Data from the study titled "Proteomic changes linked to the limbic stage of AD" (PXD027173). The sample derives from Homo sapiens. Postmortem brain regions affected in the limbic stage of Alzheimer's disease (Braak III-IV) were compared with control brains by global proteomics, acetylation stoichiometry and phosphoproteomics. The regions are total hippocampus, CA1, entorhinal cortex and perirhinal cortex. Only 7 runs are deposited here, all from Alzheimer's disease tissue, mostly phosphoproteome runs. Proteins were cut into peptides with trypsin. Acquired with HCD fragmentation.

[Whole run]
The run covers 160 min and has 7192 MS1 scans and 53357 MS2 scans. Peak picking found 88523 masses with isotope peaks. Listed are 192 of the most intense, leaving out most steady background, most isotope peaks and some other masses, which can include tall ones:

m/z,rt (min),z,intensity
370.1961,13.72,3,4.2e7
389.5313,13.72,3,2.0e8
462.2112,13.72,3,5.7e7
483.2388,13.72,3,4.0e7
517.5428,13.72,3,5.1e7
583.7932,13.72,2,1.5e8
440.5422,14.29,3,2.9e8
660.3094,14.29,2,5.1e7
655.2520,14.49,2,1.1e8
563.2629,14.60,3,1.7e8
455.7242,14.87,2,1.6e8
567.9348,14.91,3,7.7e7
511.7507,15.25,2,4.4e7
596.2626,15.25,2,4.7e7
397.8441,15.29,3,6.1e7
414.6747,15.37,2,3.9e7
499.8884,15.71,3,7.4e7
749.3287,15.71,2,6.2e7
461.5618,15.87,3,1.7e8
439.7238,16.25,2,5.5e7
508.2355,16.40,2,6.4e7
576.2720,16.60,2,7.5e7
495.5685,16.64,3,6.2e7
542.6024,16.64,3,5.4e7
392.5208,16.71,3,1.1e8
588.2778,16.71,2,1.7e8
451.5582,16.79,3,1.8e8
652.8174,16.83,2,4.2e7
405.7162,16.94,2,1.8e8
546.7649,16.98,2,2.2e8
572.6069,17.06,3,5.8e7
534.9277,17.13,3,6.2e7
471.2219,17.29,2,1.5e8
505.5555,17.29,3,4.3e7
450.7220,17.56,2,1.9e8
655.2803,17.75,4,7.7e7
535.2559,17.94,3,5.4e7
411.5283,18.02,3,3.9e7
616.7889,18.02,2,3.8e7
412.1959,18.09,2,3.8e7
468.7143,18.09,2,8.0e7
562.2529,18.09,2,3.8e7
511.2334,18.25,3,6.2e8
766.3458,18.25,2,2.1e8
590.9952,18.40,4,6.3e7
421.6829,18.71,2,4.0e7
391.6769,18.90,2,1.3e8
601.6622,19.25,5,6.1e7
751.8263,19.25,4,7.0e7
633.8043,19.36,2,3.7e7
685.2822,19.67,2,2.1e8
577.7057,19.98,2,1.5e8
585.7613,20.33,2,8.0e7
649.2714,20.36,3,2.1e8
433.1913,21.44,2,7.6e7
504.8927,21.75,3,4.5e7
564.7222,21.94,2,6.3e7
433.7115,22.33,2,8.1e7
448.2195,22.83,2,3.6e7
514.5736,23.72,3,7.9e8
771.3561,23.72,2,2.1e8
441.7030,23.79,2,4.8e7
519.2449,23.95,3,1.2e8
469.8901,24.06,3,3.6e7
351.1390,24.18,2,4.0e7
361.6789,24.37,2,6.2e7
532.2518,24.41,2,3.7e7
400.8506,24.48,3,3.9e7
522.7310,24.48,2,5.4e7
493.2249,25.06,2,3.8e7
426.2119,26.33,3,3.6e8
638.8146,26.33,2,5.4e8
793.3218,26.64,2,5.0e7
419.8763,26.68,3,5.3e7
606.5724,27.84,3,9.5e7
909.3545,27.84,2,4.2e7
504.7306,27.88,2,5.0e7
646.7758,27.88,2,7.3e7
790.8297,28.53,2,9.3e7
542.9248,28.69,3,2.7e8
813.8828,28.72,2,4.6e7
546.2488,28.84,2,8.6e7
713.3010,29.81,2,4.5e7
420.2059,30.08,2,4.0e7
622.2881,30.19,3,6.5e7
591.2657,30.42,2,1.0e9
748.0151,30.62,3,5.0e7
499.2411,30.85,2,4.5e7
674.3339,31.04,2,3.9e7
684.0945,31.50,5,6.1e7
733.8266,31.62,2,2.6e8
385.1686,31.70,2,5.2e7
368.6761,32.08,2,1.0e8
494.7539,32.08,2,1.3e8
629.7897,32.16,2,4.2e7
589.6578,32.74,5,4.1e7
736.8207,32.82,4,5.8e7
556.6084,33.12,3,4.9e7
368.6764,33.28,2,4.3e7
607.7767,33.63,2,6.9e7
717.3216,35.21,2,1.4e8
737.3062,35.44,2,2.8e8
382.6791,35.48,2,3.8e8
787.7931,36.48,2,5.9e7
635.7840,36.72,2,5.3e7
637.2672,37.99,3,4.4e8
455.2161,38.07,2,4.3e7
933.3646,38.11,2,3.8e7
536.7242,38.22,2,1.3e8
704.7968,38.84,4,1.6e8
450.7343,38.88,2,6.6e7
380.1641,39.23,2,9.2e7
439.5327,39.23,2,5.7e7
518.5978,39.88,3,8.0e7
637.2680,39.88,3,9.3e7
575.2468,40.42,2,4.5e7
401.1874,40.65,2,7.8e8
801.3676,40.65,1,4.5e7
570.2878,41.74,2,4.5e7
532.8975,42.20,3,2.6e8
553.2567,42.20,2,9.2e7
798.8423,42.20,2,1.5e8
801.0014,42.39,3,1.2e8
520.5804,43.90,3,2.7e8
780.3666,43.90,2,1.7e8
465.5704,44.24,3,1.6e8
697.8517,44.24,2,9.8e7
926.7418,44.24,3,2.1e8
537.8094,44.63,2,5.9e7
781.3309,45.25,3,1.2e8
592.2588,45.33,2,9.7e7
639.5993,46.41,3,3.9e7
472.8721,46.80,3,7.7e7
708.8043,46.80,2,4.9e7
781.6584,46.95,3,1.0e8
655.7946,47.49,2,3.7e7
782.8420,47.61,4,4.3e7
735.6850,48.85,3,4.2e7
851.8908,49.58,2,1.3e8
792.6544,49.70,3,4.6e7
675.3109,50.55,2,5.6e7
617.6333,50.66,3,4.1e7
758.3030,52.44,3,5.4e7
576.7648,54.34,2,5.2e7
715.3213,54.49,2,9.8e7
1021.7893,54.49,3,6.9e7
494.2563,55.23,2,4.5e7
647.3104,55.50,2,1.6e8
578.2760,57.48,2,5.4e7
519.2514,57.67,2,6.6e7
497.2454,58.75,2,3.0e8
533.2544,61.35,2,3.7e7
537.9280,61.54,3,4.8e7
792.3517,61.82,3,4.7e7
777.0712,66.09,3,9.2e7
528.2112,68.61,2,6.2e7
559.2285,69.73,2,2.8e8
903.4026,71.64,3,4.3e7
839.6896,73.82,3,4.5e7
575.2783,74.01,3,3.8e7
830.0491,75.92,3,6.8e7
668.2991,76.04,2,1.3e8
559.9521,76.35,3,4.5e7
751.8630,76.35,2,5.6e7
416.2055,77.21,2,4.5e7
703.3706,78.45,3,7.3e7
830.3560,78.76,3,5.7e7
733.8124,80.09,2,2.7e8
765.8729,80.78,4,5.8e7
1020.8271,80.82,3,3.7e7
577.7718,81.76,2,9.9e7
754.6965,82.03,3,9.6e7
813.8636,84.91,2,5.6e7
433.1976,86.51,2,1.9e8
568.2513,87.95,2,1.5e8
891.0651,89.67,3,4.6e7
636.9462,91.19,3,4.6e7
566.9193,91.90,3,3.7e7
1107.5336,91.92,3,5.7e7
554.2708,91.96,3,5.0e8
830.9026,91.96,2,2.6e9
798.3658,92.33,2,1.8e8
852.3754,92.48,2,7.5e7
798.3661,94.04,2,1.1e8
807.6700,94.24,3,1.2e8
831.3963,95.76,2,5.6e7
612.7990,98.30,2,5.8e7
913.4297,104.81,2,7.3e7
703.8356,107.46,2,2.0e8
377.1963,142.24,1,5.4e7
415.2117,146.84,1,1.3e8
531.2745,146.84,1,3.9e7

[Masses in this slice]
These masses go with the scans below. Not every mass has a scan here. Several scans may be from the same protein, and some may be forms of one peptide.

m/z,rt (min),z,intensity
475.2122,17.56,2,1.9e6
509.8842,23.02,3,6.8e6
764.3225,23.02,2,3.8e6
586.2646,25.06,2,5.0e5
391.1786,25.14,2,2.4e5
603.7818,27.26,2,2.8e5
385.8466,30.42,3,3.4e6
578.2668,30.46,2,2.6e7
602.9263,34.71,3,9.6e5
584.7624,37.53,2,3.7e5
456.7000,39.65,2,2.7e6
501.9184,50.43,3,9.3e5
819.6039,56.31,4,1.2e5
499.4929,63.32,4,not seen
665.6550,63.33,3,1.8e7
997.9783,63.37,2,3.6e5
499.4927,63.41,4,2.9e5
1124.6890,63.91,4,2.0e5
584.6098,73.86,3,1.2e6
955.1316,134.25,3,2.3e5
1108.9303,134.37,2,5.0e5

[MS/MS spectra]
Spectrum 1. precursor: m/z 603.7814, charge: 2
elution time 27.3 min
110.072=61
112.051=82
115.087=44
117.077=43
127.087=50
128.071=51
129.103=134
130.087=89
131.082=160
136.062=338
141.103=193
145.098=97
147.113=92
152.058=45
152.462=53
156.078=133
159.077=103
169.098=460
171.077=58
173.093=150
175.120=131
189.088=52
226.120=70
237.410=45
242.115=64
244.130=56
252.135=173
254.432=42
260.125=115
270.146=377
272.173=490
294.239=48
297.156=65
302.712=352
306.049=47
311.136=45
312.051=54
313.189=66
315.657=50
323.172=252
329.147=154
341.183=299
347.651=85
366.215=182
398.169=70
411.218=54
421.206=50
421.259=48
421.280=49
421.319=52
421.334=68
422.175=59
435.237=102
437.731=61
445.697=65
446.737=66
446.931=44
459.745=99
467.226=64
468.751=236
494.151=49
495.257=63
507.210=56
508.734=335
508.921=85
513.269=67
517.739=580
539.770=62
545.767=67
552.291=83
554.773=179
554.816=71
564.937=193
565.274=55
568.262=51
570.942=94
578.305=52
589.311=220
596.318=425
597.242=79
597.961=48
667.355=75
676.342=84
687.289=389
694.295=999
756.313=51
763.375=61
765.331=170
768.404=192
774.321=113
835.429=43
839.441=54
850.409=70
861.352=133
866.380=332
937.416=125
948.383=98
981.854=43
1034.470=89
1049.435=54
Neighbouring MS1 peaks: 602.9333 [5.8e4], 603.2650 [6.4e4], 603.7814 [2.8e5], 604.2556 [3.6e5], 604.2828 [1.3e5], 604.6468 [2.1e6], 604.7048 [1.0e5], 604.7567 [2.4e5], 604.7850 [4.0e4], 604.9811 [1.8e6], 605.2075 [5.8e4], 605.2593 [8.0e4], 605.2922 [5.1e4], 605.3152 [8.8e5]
Possible peptides:
1. ATPATAPGT(+79.97)SPR	0.70
2. ATPATAPGTS(+79.97)PR	0.30
The site of the modification is ambiguous.
Source protein: Arf-GAP with GTPase, ANK repeat and PH domain-containing protein 3 (AGAP3, Q96P47)
Annotated peaks (top candidate): int PA-CO = 141.10; a2 = 145.10; int PA = 169.10; b2 = 173.09; y1 = 175.12; int APG = 226.12; int ATA = 244.13; b3-H2O = 252.14; b3 = 270.15; y2 = 272.17; a4 = 313.19; b4-H2O = 323.17; b4 = 341.18; y6++ = 347.65; y10-H3PO4++ = 468.75; b6-H2O = 495.26; y10-H2O++ = 508.73; b6 = 513.27; y10++ = 517.74; y11++ = 568.26; y6-H3PO4 = 596.32; y5 = 597.24; y7-H3PO4 = 667.36; y6 = 694.30; y7 = 765.33; y8-H3PO4 = 768.40; y9-H3PO4 = 839.44; y8 = 866.38; y9 = 937.42; y10 = 1034.47

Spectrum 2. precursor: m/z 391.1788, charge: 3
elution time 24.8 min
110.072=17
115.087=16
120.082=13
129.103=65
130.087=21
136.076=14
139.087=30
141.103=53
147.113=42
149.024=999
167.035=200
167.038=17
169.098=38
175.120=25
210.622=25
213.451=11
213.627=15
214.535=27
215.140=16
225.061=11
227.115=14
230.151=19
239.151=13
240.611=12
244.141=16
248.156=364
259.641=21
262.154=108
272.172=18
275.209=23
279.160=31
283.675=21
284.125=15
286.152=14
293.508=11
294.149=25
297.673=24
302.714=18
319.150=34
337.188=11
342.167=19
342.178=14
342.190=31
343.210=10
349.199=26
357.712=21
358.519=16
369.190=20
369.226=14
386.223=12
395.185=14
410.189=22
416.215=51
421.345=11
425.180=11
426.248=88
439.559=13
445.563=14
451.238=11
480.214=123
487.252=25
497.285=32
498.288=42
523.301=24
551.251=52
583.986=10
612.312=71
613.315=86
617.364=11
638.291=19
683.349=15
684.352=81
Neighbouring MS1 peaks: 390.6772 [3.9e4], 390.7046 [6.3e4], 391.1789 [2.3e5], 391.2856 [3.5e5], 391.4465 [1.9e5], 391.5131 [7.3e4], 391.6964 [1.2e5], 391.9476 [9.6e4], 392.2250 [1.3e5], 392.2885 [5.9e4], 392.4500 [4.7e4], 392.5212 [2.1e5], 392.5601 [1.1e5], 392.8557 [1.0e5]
Possible peptides:
1. SRLS(+79.97)PAGEM(+15.99)K	0.99
Source protein: Bcl-2-like protein 13 (BCL2L13, Q9BXK5)
Annotated peaks: y1-H2O = 129.10; y1-NH3 = 130.09; y1 = 147.11; b4-H3PO4++ = 213.63; b2-NH3 = 227.12; y2-CH4SO = 230.15; y4++ = 240.61; b2 = 244.14; b5-H3PO4++ = 262.15; y2 = 294.15; b6-H3PO4++ = 297.67; precursor-H3PO4+++ = 358.52; y4-CH4SO = 416.22; b4-H3PO4 = 426.25; y4 = 480.21; y5-CH4SO = 487.25; b5-H3PO4 = 523.30; y5 = 551.25

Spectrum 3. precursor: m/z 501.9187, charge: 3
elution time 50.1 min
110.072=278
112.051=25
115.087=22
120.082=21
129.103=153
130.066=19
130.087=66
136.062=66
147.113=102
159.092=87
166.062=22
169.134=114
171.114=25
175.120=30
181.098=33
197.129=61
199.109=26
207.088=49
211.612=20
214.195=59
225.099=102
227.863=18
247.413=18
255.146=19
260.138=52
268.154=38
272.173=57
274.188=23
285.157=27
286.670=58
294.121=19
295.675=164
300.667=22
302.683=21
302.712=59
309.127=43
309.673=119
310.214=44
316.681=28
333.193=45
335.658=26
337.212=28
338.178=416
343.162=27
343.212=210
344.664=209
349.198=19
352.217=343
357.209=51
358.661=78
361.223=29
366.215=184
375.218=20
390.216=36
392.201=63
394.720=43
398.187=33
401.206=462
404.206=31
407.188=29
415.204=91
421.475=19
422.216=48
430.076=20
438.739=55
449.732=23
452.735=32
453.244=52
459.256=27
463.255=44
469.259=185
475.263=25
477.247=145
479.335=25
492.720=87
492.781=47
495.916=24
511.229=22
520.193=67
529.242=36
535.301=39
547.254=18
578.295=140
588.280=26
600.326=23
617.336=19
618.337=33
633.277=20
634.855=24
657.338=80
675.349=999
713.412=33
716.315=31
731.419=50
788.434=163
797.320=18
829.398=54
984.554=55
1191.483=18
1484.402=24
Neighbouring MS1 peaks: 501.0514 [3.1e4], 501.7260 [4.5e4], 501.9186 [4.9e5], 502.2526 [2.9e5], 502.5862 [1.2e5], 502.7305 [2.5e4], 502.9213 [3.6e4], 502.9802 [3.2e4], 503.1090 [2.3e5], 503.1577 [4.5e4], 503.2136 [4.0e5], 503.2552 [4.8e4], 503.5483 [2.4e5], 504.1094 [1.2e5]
Possible peptides:
1. HSS(+79.97)KPVLPTSGWK	0.85
2. HS(+79.97)SKPVLPTSGWK	0.10
The site of the modification is ambiguous.
Source protein: Myotubularin-related protein 12 (MTMR12, Q9C0I1)
Annotated peaks (top candidate): Imm-H = 110.07; y1-H2O = 129.10; y1-NH3 = 130.09; y1 = 147.11; Imm-W = 159.09; int PV-CO = 169.13; int PT-CO = 171.11; int PT-H2O = 181.10; int PV = 197.13; int PT = 199.11; b2-H2O = 207.09; b4-H3PO4++ = 211.61; b2 = 225.10; b5-H3PO4++ = 260.14; b3-H3PO4 = 294.12; b5++ = 309.13; b6-H3PO4++ = 309.67; int PVL = 310.21; y2 = 333.19; y6++ = 338.18; int PTSG = 343.16; b6++ = 358.66; b7-H3PO4++ = 366.22; y3 = 390.22; y7++ = 394.72; b7++ = 415.20; b4-H3PO4 = 422.22; precursor-H3PO4+++ = 469.26; y4 = 477.25; y9++ = 492.78; precursor-H2O+++ = 495.92; b4 = 520.19; int PTSGW = 529.24; y5 = 578.30; b6-H3PO4 = 618.34; y12-H3PO4++ = 634.86; y6-H2O = 657.34; y6 = 675.35; b6 = 716.32; b7-H3PO4 = 731.42; y7 = 788.43; b7 = 829.40; y9 = 984.55

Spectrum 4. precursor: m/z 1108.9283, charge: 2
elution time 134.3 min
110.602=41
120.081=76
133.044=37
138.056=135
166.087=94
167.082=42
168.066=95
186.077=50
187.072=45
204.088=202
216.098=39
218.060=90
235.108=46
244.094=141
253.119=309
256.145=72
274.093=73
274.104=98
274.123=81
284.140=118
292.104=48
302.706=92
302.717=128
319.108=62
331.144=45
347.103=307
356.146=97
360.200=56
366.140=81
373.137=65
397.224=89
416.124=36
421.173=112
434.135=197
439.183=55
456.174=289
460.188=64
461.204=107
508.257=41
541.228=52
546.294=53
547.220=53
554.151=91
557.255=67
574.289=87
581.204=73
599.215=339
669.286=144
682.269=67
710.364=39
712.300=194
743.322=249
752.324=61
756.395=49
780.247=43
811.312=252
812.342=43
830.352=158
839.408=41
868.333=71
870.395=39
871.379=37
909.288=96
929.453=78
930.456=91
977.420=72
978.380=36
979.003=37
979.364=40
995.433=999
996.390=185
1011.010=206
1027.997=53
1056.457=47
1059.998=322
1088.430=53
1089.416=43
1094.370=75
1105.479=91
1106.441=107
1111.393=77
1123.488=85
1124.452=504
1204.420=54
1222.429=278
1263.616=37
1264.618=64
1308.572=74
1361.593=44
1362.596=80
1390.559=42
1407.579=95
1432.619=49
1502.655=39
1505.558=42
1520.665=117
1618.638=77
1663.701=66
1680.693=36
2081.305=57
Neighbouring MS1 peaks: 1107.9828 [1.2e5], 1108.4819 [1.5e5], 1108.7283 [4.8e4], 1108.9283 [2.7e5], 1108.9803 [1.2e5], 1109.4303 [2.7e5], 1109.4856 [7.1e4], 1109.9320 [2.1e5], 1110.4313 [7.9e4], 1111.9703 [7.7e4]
Possible peptides:
1. NEET(+79.97)PEEGQQPWLC(+57.02)GESF	0.99
Source protein: Ganglioside-induced differentiation-associated protein 1 (GDAP1, Q8TB36)
Annotated peaks: Imm-F = 120.08; Imm-C(cam) = 133.04; y1 = 166.09; int EG = 187.07; a2 = 216.10; int C(+57.02)G = 218.06; y2-H2O = 235.11; b2 = 244.09; y2 = 253.12; int PW-CO = 256.15; int GES = 274.10; int LC(+57.02) = 274.12; int PW = 284.14; int LC(+57.02)G = 331.14; int C(+57.02)GE = 347.10; int PEE = 356.15; b3 = 373.14; int PWL = 397.22; y4-H2O = 421.17; int C(+57.02)GES = 434.14; y4 = 439.18; b4-H3PO4 = 456.17; int LC(+57.02)GE = 460.19; int PEEGQ = 541.23; b4 = 554.15; int PWLC(+57.02) = 557.26; y5-H2O = 581.20; y5 = 599.22; int PEEGQQ = 669.29; b6-H3PO4 = 682.27; y6 = 712.30; int PWLC(+57.02)GE = 743.32; b6 = 780.25; b7-H3PO4 = 811.31; b8-H3PO4 = 868.33; b7 = 909.29; y8-H2O = 977.42; y8 = 995.43; b9-H3PO4 = 996.39; b9 = 1094.37; y9-H2O = 1105.48; y9 = 1123.49; b10-H3PO4 = 1124.45; b10-H2O = 1204.42; b10 = 1222.43; y11 = 1308.57; b12-H3PO4 = 1407.58; b12 = 1505.56; b13-H3PO4 = 1520.67; b13 = 1618.64; y14 = 1663.70; b14-H3PO4 = 1680.69

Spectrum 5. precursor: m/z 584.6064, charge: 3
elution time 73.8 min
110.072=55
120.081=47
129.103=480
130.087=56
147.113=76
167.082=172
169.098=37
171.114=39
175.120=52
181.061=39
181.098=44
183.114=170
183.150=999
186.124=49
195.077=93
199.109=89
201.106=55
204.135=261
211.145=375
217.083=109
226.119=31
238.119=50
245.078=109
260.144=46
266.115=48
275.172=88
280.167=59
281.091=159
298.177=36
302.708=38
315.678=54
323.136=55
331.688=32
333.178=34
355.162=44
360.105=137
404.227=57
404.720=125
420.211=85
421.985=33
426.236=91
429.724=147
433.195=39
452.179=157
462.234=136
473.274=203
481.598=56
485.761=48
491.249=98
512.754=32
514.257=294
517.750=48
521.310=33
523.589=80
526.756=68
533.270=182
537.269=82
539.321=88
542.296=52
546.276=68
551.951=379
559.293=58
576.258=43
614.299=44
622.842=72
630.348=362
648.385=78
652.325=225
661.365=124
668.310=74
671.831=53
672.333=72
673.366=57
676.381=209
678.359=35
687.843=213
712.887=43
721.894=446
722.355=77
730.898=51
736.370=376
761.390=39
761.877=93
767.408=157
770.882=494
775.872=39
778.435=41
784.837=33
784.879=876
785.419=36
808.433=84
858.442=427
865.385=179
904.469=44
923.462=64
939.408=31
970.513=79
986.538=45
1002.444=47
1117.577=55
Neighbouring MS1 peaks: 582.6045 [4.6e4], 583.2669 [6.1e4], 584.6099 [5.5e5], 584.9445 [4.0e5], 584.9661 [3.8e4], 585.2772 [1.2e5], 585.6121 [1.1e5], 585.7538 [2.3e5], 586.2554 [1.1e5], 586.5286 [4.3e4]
Possible peptides:
1. LS(+79.97)PAGEMKPMPLSEGK	0.90
Source protein: Bcl-2-like protein 13 (BCL2L13, Q9BXK5)
Annotated peaks: y1-H2O = 129.10; y1-NH3 = 130.09; y1 = 147.11; b2-H3PO4 = 183.11; y2-H2O = 186.12; y2 = 204.14; int PAG = 226.12; b3-H3PO4 = 280.17; b2 = 281.09; int PLS = 298.18; y6++ = 315.68; y3 = 333.18; int PAGE = 355.16; y4 = 420.21; y8++ = 429.72; y14+++ = 491.25; b10-H3PO4++ = 512.75; b6-H3PO4 = 537.27; precursor-H3PO4+++ = 551.95; y10++ = 559.29; int PAGEMK = 614.30; y6 = 630.35; y12++ = 652.33; b7-H3PO4 = 668.31; y13++ = 687.84; y14++ = 736.37; y7 = 761.39; y15-H3PO4++ = 770.88; y8 = 858.44; y9 = 986.54; y10 = 1117.58

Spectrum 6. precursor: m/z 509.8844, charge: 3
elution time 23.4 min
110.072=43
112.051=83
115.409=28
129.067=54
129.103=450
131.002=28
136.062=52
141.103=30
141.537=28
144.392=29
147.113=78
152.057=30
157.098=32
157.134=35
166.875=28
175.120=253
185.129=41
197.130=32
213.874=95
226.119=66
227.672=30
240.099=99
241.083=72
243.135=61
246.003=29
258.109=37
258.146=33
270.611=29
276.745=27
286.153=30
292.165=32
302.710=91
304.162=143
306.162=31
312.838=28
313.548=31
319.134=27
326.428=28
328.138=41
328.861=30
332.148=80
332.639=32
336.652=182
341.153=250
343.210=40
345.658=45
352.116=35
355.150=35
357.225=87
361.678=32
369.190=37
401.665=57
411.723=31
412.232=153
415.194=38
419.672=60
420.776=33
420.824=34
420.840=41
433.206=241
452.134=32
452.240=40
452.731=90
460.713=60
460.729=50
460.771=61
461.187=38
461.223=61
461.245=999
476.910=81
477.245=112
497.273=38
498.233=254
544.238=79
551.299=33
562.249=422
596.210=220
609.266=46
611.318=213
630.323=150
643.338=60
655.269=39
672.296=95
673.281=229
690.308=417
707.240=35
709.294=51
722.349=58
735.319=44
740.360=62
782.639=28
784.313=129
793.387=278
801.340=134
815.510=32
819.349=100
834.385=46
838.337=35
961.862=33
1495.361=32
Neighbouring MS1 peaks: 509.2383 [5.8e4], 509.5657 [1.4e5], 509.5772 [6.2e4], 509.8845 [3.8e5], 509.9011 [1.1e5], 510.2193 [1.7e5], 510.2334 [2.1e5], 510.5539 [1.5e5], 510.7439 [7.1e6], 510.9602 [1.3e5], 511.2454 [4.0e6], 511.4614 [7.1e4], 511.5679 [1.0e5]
Possible peptides:
1. GGKS(+79.97)GELEQEEER	0.99
Source protein: Chromogranin-A (CHGA, P10645)
Annotated peaks: y1 = 175.12; b3-NH3 = 226.12; y2-H2O = 286.15; y2 = 304.16; b7-H3PO4++ = 306.16; y5-H2O++ = 336.65; y5++ = 345.66; b7++ = 355.15; b5-H3PO4 = 369.19; y6-NH3++ = 401.67; y3-H2O = 415.19; b8++ = 419.67; y3 = 433.21; b6-H3PO4 = 498.23; y4-H2O = 544.24; y4 = 562.25; b6 = 596.21; b7-H3PO4 = 611.32; y5-H2O = 672.30; y5-NH3 = 673.28; y5 = 690.31; b7 = 709.29; b8-H3PO4 = 740.36; y6-H2O = 801.34; y6 = 819.35; b8 = 838.34

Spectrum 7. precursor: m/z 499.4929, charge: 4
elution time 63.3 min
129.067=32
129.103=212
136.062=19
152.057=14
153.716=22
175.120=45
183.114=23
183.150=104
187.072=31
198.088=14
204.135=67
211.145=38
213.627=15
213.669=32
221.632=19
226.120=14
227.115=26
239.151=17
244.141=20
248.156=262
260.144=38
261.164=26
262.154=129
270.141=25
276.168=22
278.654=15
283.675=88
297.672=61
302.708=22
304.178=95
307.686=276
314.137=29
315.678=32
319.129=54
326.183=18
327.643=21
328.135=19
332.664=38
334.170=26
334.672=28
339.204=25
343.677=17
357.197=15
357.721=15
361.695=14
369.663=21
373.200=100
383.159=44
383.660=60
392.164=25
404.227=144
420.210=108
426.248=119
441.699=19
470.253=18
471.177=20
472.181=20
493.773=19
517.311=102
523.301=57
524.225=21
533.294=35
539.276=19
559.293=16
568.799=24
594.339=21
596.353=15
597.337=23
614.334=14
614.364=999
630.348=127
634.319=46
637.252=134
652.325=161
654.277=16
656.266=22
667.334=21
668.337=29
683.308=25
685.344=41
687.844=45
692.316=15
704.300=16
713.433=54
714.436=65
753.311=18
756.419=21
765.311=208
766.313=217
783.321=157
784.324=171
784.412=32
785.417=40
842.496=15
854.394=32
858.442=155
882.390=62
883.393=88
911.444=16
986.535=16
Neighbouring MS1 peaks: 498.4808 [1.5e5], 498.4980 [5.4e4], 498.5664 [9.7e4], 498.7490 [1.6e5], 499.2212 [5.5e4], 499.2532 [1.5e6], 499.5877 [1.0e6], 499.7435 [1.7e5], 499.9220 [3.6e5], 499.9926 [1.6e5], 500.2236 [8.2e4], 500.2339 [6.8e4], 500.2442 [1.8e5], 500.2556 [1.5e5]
Relative to scan 5, the neutral mass is about 243.15 Da heavier. Recurring here: scan 5's y4, y6, y6++, y8, y9, y10++, y12++ and y13++. Shifted by that mass: that scan's b2 to 524.23 (b4 here).
Possible peptides:
1. SRLS(+79.97)PAGEMKPMPLSEGK	0.98
Source protein: Bcl-2-like protein 13 (BCL2L13, Q9BXK5)
Annotated peaks: y1-H2O = 129.10; y2 = 204.14; b4-H3PO4++ = 213.63; int PAG = 226.12; b2-NH3 = 227.12; b2 = 244.14; b5-H3PO4++ = 262.15; b6-H3PO4++ = 297.67; y6++ = 315.68; b7-H3PO4++ = 326.18; int MKP = 357.20; y10+++ = 373.20; y4 = 420.21; b4-H3PO4 = 426.25; y9++ = 493.77; b5-H3PO4 = 523.30; b4 = 524.23; y5 = 533.29; y10++ = 559.29; b11-H3PO4++ = 568.80; b6-H3PO4 = 594.34; y6 = 630.35; b12-H3PO4++ = 634.32; y12++ = 652.33; b12++ = 683.31; y13++ = 687.84; b6 = 692.32; y8 = 858.44; b9-H3PO4 = 911.44; y9 = 986.54

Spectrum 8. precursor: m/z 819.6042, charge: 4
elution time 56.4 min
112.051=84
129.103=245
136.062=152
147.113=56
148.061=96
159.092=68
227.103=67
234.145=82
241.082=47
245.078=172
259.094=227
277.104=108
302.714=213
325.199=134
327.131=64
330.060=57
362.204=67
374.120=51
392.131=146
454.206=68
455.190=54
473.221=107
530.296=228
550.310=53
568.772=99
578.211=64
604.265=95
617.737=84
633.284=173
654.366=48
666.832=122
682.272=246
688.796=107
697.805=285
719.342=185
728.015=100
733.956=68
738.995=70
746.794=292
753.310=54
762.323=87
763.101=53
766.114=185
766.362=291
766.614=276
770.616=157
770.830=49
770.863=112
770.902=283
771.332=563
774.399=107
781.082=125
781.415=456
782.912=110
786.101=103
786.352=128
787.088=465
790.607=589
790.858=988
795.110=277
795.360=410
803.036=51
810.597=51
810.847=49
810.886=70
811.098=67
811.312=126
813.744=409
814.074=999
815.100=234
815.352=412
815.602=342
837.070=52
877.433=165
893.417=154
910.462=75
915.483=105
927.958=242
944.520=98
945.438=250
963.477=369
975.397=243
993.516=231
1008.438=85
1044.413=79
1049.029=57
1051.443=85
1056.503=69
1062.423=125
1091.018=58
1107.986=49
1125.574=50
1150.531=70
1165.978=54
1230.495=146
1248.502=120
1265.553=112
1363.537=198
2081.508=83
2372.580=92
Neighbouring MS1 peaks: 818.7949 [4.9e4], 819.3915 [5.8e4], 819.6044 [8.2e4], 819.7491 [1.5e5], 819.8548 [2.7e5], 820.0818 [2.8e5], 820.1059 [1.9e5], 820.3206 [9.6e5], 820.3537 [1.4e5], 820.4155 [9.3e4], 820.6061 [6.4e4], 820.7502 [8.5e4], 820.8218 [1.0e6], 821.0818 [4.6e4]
Possible peptides:
1. EDS(+79.97)KEAEKS(+79.97)GEATDGARPQALPEPMQESK	0.90
Source protein: Chromogranin-A (CHGA, P10645)
Annotated peaks: y1-H2O = 129.10; y1 = 147.11; y2 = 234.15; b2 = 245.08; y8++ = 473.22; y6 = 719.34; precursor-H3PO4++++ = 795.11; precursor-H3PO4++++ isotope = 795.36; y22+++ = 803.04; precursor-H2O++++ = 815.10; precursor-NH3++++ = 815.35; precursor-NH3++++ isotope = 815.60; y16++ = 877.43; y17++ = 927.96; y8 = 945.44; y18++ = 963.48; y20++ = 1056.50; y21-H3PO4++ = 1091.02; b21++ = 1165.98

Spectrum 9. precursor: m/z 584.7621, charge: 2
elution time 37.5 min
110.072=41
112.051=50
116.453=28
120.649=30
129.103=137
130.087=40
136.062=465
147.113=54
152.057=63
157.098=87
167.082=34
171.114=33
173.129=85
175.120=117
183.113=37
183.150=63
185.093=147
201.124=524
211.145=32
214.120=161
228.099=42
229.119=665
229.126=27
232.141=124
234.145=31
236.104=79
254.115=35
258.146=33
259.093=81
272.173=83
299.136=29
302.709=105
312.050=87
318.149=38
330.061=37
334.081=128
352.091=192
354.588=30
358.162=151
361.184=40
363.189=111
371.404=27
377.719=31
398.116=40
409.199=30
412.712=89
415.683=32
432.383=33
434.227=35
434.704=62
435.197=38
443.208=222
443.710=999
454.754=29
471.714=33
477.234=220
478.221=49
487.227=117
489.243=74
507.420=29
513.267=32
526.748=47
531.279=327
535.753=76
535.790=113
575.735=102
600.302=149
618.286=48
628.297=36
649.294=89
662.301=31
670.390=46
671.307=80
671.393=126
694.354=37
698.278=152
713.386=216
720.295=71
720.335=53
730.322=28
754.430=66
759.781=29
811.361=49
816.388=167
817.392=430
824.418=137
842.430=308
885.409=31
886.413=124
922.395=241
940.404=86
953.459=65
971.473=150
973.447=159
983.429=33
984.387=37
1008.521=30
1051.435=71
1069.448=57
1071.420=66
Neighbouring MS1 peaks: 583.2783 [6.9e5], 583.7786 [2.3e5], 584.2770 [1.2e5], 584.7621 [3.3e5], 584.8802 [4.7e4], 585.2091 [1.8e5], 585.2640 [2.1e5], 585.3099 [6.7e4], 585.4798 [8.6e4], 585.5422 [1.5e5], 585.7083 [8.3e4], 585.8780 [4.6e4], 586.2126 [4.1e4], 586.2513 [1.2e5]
Possible peptides:
1. VEELS(+79.97)PASEK	0.99
Source protein: Bcl-2-like protein 13 (BCL2L13, Q9BXK5)
Annotated peaks: y1-H2O = 129.10; y1-NH3 = 130.09; y1 = 147.11; a2 = 201.12; b2 = 229.12; y2-H2O = 258.15; b3 = 358.16; y3 = 363.19; y4 = 434.23; y5-H2O = 513.27; y5 = 531.28; y6-H3PO4 = 600.30; y6 = 698.28; y7-H3PO4 = 713.39; y7 = 811.36; y8-H3PO4 = 842.43; y8-H2O = 922.40; y8 = 940.40; y9-H3PO4 = 971.47; y9-H2O = 1051.44; y9 = 1069.45

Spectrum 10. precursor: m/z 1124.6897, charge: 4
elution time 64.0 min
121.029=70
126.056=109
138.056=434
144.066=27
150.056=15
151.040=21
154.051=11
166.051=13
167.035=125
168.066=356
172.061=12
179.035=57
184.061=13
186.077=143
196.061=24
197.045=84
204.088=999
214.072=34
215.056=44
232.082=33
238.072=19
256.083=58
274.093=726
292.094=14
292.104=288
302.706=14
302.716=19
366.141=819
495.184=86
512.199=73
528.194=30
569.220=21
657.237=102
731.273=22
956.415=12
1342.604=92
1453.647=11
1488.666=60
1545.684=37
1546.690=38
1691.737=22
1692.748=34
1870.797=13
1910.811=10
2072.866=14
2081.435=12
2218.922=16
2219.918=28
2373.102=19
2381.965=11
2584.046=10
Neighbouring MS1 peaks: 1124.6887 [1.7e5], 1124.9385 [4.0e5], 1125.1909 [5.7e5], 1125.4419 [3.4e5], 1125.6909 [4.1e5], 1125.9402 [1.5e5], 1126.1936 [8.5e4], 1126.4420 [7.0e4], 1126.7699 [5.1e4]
Possible peptides: unassigned

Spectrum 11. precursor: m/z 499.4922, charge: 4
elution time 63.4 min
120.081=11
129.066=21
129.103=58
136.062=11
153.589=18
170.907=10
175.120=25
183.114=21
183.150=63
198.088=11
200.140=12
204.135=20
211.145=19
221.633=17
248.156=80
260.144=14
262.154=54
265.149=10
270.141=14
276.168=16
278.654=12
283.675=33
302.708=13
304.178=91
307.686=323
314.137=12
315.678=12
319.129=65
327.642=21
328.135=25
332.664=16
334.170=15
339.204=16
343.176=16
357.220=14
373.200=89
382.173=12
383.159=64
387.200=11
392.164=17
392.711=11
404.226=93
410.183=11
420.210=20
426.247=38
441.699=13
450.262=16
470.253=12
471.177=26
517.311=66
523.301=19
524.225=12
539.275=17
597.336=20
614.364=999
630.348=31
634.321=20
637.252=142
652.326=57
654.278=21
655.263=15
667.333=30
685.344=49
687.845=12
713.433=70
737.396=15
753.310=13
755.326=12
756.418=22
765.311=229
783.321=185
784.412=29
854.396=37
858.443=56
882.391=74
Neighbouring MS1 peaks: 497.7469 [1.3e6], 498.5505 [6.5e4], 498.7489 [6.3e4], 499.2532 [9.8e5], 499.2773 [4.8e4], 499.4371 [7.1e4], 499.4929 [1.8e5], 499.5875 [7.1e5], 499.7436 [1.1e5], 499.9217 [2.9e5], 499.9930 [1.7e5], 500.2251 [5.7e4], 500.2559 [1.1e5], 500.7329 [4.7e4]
Same precursor as scan 7 and at about the same time. Shared peaks include scan 7's y2, y4, y6, y6++, y8, y10+++, y12++ and y13++.
Possible peptides:
1. SRLS(+79.97)PAGEMKPMPLSEGK	0.85
2. S(+79.97)RLSPAGEMKPMPLSEGK	0.05
The site of the modification is ambiguous.
Source protein: Bcl-2-like protein 13 (BCL2L13, Q9BXK5)
Annotated peaks (top candidate): y1-H2O = 129.10; y2 = 204.14; b5-H3PO4++ = 262.15; y6++ = 315.68; y10+++ = 373.20; y4 = 420.21; b4-H3PO4 = 426.25; b5-H3PO4 = 523.30; b4 = 524.23; y6 = 630.35; b12-H3PO4++ = 634.32; y12++ = 652.33; y13++ = 687.85; y8 = 858.44

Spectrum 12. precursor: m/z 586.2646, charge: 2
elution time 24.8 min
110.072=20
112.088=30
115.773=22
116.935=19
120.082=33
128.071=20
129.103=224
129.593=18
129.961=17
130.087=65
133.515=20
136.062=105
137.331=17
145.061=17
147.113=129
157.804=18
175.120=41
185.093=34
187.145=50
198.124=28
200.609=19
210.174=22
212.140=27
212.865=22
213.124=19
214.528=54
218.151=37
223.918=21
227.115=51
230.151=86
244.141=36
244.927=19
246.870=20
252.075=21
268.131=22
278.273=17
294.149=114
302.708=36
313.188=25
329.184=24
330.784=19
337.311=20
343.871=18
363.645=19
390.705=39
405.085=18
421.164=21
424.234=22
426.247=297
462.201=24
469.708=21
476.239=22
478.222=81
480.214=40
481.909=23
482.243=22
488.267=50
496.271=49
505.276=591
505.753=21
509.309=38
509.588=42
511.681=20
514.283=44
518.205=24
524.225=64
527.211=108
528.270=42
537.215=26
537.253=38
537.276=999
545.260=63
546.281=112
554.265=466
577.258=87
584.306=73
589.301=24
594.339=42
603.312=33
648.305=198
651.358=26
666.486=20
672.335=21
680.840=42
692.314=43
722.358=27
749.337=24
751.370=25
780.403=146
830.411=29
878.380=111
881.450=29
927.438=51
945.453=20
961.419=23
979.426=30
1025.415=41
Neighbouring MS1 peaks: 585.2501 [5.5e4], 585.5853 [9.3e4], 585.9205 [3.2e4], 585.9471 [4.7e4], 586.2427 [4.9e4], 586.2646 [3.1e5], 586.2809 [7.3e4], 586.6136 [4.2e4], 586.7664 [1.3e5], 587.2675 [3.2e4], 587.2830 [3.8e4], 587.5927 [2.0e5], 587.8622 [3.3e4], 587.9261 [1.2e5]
Same neutral mass as scan 2, at another charge and at about the same time. Shared peaks include scan 2's b2, y1, y2 and y4.
Possible peptides:
1. SRLS(+79.97)PAGEM(+15.99)K	0.99
Source protein: Bcl-2-like protein 13 (BCL2L13, Q9BXK5)
Annotated peaks: Imm-R-NH3 = 112.09; y1-H2O = 129.10; y1-NH3 = 130.09; y1 = 147.11; b2-NH3 = 227.12; y2-CH4SO = 230.15; b2 = 244.14; y2 = 294.15; b8-H3PO4++ = 390.71; b4-H3PO4 = 426.25; y4-H2O = 462.20; y4 = 480.21; b4 = 524.23; precursor-H3PO4++ = 537.28; precursor-CH4SO++ = 554.27; precursor-H2O++ = 577.26; y6-CH4SO = 584.31; b6-H3PO4 = 594.34; y6 = 648.31; b7-H3PO4 = 651.36; b6 = 692.31; b7 = 749.34; b8-H3PO4 = 780.40; y8-H3PO4 = 830.41; b8 = 878.38; b9-H3PO4 = 927.44; b9-CH4SO = 961.42; b9 = 1025.42

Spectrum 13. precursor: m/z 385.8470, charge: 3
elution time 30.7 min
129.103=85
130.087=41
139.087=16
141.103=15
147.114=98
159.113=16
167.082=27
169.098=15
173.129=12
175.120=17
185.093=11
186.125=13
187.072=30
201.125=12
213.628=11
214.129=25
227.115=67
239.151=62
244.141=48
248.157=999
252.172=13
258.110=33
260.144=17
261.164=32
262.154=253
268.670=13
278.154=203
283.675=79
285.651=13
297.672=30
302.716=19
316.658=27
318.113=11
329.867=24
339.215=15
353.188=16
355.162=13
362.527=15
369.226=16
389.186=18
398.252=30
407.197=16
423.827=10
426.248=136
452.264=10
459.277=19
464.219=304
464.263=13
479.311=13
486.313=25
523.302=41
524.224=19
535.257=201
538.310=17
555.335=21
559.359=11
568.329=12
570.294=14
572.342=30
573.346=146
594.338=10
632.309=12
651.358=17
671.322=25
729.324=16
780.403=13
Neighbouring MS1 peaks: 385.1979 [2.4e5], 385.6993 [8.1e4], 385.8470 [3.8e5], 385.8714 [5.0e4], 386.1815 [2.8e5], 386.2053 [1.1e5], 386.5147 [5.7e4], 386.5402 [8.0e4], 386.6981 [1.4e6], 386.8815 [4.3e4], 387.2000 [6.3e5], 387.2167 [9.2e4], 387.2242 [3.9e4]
Against scan 2, this peptide measures about 16.00 Da lighter. Shared peaks include scan 2's b2 and y1. Shifted by that mass: that scan's y2 to 278.15, y4 to 464.22, y5 to 535.26.
Possible peptides:
1. SRLS(+79.97)PAGEMK	0.99
Source protein: Bcl-2-like protein 13 (BCL2L13, Q9BXK5)
Annotated peaks: y1-H2O = 129.10; y1-NH3 = 130.09; int PA-CO = 141.10; y1 = 147.11; int PA = 169.10; int GE = 187.07; b4-H3PO4++ = 213.63; b2-NH3 = 227.12; b2 = 244.14; int AGE = 258.11; y2-H2O = 260.14; b5-H3PO4++ = 262.15; y2 = 278.15; b6-H3PO4++ = 297.67; y6++ = 316.66; int GEM = 318.11; b3-H2O = 339.22; precursor-H3PO4+++ = 353.19; int PAGE = 355.16; y3-H2O = 389.19; y3 = 407.20; b4-H3PO4 = 426.25; y4 = 464.22; b5-H3PO4 = 523.30; b4 = 524.22; y5 = 535.26; b6-H3PO4 = 594.34; y6 = 632.31; b7-H3PO4 = 651.36; b8-H3PO4 = 780.40

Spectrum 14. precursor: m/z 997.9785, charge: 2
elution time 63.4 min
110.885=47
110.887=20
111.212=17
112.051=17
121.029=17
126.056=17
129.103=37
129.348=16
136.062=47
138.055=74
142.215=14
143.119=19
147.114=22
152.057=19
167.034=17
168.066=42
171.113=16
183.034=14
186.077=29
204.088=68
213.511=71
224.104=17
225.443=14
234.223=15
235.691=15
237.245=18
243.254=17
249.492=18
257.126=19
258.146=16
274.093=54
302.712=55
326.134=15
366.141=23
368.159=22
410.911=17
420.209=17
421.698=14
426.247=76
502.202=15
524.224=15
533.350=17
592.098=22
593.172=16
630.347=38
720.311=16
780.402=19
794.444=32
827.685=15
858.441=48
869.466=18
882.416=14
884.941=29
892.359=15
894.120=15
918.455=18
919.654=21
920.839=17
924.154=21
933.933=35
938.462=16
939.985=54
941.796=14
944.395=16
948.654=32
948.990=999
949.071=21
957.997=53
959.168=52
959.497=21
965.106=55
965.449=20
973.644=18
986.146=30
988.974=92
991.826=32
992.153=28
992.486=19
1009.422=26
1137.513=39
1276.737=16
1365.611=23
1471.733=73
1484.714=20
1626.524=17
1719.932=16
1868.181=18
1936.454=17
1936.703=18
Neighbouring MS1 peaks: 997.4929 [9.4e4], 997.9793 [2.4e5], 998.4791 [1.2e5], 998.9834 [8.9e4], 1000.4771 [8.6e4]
Same neutral mass as scan 7, at another charge and at about the same time. A modification may sit on another residue here, which would move the fragments between the two sites. Recurring here: that scan's b4, y4, y6 and y8.
Possible peptides:
1. S(+79.97)RLSPAGEMKPMPLSEGK	0.70
2. SRLS(+79.97)PAGEMKPMPLSEGK	0.20
The site of the modification is ambiguous.
Source protein: Bcl-2-like protein 13 (BCL2L13, Q9BXK5)
Annotated peaks (top candidate): y1-H2O = 129.10; y1 = 147.11; y4 = 420.21; b4-H3PO4 = 426.25; b4 = 524.22; y6 = 630.35; b8-H3PO4 = 780.40; y8 = 858.44; precursor-H3PO4++ = 948.99; precursor-H2O++ = 988.97; b9 = 1009.42; b10 = 1137.51; b12 = 1365.61; y14 = 1471.73

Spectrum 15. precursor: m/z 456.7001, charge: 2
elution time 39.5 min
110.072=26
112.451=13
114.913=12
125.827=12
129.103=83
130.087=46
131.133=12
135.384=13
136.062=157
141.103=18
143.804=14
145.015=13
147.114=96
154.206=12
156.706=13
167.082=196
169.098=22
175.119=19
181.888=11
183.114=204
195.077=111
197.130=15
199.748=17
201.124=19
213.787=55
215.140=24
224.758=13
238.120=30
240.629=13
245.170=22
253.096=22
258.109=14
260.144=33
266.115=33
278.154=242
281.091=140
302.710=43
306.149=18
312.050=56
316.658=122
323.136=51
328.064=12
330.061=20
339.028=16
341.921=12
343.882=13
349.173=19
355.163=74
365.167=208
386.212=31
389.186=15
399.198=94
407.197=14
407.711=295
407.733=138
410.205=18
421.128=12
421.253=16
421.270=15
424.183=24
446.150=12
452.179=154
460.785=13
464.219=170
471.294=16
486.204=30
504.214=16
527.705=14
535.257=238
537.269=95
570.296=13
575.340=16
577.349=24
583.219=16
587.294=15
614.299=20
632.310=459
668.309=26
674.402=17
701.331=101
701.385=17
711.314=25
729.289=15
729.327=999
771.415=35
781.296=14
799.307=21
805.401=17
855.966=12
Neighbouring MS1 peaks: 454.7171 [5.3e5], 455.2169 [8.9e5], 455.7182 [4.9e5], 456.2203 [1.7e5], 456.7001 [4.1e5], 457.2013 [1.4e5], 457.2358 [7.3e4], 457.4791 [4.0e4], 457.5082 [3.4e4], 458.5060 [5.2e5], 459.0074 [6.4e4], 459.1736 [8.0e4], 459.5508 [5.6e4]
Relative to scan 13, the neutral mass is about 243.13 Da lighter. Shared peaks include that scan's y1, y2, y3, y4, y5, y6 and y6++. Shifted by that mass: that scan's b4 to 281.09 (b2 here).
Possible peptides:
1. LS(+79.97)PAGEMK	0.99
Source protein: Bcl-2-like protein 13 (BCL2L13, Q9BXK5)
Annotated peaks: y1-H2O = 129.10; y1-NH3 = 130.09; int PA-CO = 141.10; y1 = 147.11; int PA = 169.10; b2-H3PO4 = 183.11; a2 = 253.10; int AGE = 258.11; y2-H2O = 260.14; y2 = 278.15; b2 = 281.09; y6++ = 316.66; int PAGE = 355.16; y3-H2O = 389.19; y3 = 407.20; precursor-H3PO4++ = 407.71; y4 = 464.22; int PAGEM = 486.20; y5 = 535.26; b6-H3PO4 = 537.27; y6-H2O = 614.30; y6 = 632.31; b7-H3PO4 = 668.31; y7-H3PO4 = 701.33; y7-H2O = 781.30; y7 = 799.31

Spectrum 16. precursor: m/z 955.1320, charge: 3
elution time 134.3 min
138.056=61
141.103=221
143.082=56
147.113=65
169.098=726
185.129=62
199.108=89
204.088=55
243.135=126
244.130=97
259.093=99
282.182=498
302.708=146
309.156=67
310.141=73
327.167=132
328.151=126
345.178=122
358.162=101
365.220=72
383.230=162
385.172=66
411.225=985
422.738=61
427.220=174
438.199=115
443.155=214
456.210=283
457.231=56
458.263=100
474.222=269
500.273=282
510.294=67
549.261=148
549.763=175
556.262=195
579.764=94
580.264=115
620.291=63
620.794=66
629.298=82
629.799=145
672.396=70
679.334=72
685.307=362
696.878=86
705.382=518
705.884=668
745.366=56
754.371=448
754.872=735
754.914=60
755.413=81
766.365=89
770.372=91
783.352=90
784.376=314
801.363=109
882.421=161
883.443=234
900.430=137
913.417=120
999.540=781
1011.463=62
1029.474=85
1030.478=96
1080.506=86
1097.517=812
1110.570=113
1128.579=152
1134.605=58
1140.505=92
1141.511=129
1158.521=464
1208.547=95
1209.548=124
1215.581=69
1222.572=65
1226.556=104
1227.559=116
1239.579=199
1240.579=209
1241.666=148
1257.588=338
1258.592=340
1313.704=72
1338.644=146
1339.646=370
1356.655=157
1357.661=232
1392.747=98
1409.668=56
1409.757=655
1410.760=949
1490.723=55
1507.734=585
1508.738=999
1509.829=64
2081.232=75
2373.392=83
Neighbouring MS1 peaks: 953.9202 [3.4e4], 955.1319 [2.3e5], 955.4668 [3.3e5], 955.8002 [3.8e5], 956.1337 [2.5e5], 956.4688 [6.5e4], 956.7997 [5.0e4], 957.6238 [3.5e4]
Possible peptides:
1. AATTEPTEVEEVVPALEPTETLLS(+79.97)EK	0.98
Source protein: Bcl-2-like protein 13 (BCL2L13, Q9BXK5)
Annotated peaks: int PA-CO = 141.10; b2 = 143.08; y1 = 147.11; int PA = 169.10; int AL = 185.13; int PT = 199.11; int LE = 243.14; b3 = 244.13; int EE = 259.09; int PAL = 282.18; int TEP-H2O = 310.14; b4-H2O = 327.17; int TEP = 328.15; b4 = 345.18; int EVE = 358.16; int PALE = 411.23; int PTEV = 427.22; y3 = 443.16; b5-H2O = 456.21; int VEEV = 457.23; y4-H3PO4 = 458.26; b5 = 474.22; y9-H3PO4++ = 500.27; y9++ = 549.26; y9++ isotope = 549.76; int PTEVE = 556.26; y6-H3PO4 = 672.40; int PTEVEE = 685.31; y13-H3PO4++ = 705.38; y13-H3PO4++ isotope = 705.88; y13-H2O++ = 745.37; y13++ = 754.37; y13++ isotope = 754.87; y14-H3PO4++ = 754.91; y14-H3PO4++ isotope = 755.41; y6 = 770.37; b8-H2O = 783.35; b8 = 801.36; b9-H2O = 882.42; b9 = 900.43; y9-H3PO4 = 999.54; b10-H2O = 1011.46; b10 = 1029.47; b10 isotope = 1030.48; y9 = 1097.52; y10-H3PO4 = 1128.58; b11-H2O = 1140.51; b11-H2O isotope = 1141.51; b11 = 1158.52; y10-H2O = 1208.55; y10-H2O isotope = 1209.55; y10 = 1226.56; y10 isotope = 1227.56; b12-H2O = 1239.58; b12-H2O isotope = 1240.58; y11-H3PO4 = 1241.67; b12 = 1257.59; b12 isotope = 1258.59; b13-H2O = 1338.64; y11 = 1339.65; b13 = 1356.66; b13 isotope = 1357.66; y13-H3PO4 = 1409.76; y13-H3PO4 isotope = 1410.76; y13 = 1507.73; y13 isotope = 1508.74

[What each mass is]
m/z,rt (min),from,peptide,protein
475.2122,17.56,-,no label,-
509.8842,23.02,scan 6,GGKS(+79.97)GELEQEEER,CHGA
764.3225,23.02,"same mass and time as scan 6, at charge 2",GGKS(+79.97)GELEQEEER,CHGA
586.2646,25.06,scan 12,SRLS(+79.97)PAGEM(+15.99)K,BCL2L13
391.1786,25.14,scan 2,SRLS(+79.97)PAGEM(+15.99)K,BCL2L13
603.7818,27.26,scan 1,ATPATAPGT(+79.97)SPR (site uncertain),AGAP3
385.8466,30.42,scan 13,SRLS(+79.97)PAGEMK,BCL2L13
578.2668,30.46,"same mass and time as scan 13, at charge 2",SRLS(+79.97)PAGEMK,BCL2L13
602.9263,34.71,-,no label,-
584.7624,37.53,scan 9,VEELS(+79.97)PASEK,BCL2L13
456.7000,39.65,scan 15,LS(+79.97)PAGEMK,BCL2L13
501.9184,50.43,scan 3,HSS(+79.97)KPVLPTSGWK (site uncertain),MTMR12
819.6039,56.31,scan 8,EDS(+79.97)KEAEKS(+79.97)GEATDGARPQALPEPMQESK,CHGA
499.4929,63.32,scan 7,SRLS(+79.97)PAGEMKPMPLSEGK,BCL2L13
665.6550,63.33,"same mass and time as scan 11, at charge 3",SRLS(+79.97)PAGEMKPMPLSEGK (site uncertain),BCL2L13
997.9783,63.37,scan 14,S(+79.97)RLSPAGEMKPMPLSEGK (site uncertain),BCL2L13
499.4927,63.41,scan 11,SRLS(+79.97)PAGEMKPMPLSEGK (site uncertain),BCL2L13
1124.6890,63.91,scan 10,no label,-
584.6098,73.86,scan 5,LS(+79.97)PAGEMKPMPLSEGK,BCL2L13
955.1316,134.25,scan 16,AATTEPTEVEEVVPALEPTETLLS(+79.97)EK,BCL2L13
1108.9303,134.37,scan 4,NEET(+79.97)PEEGQQPWLC(+57.02)GESF,GDAP1

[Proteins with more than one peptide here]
- Scans 2, 5, 7, 9, 11, 12, 13, 14, 15 and 16: 6 peptides of Bcl-2-like protein 13 (BCL2L13, Q9BXK5). These scans cover residues 387-412, 422-431 and 441-458 of its 485 residues.
- Scans 6 and 8: 2 peptides of Chromogranin-A (CHGA, P10645). These scans cover residues 134-162 and 319-331 of its 457 residues.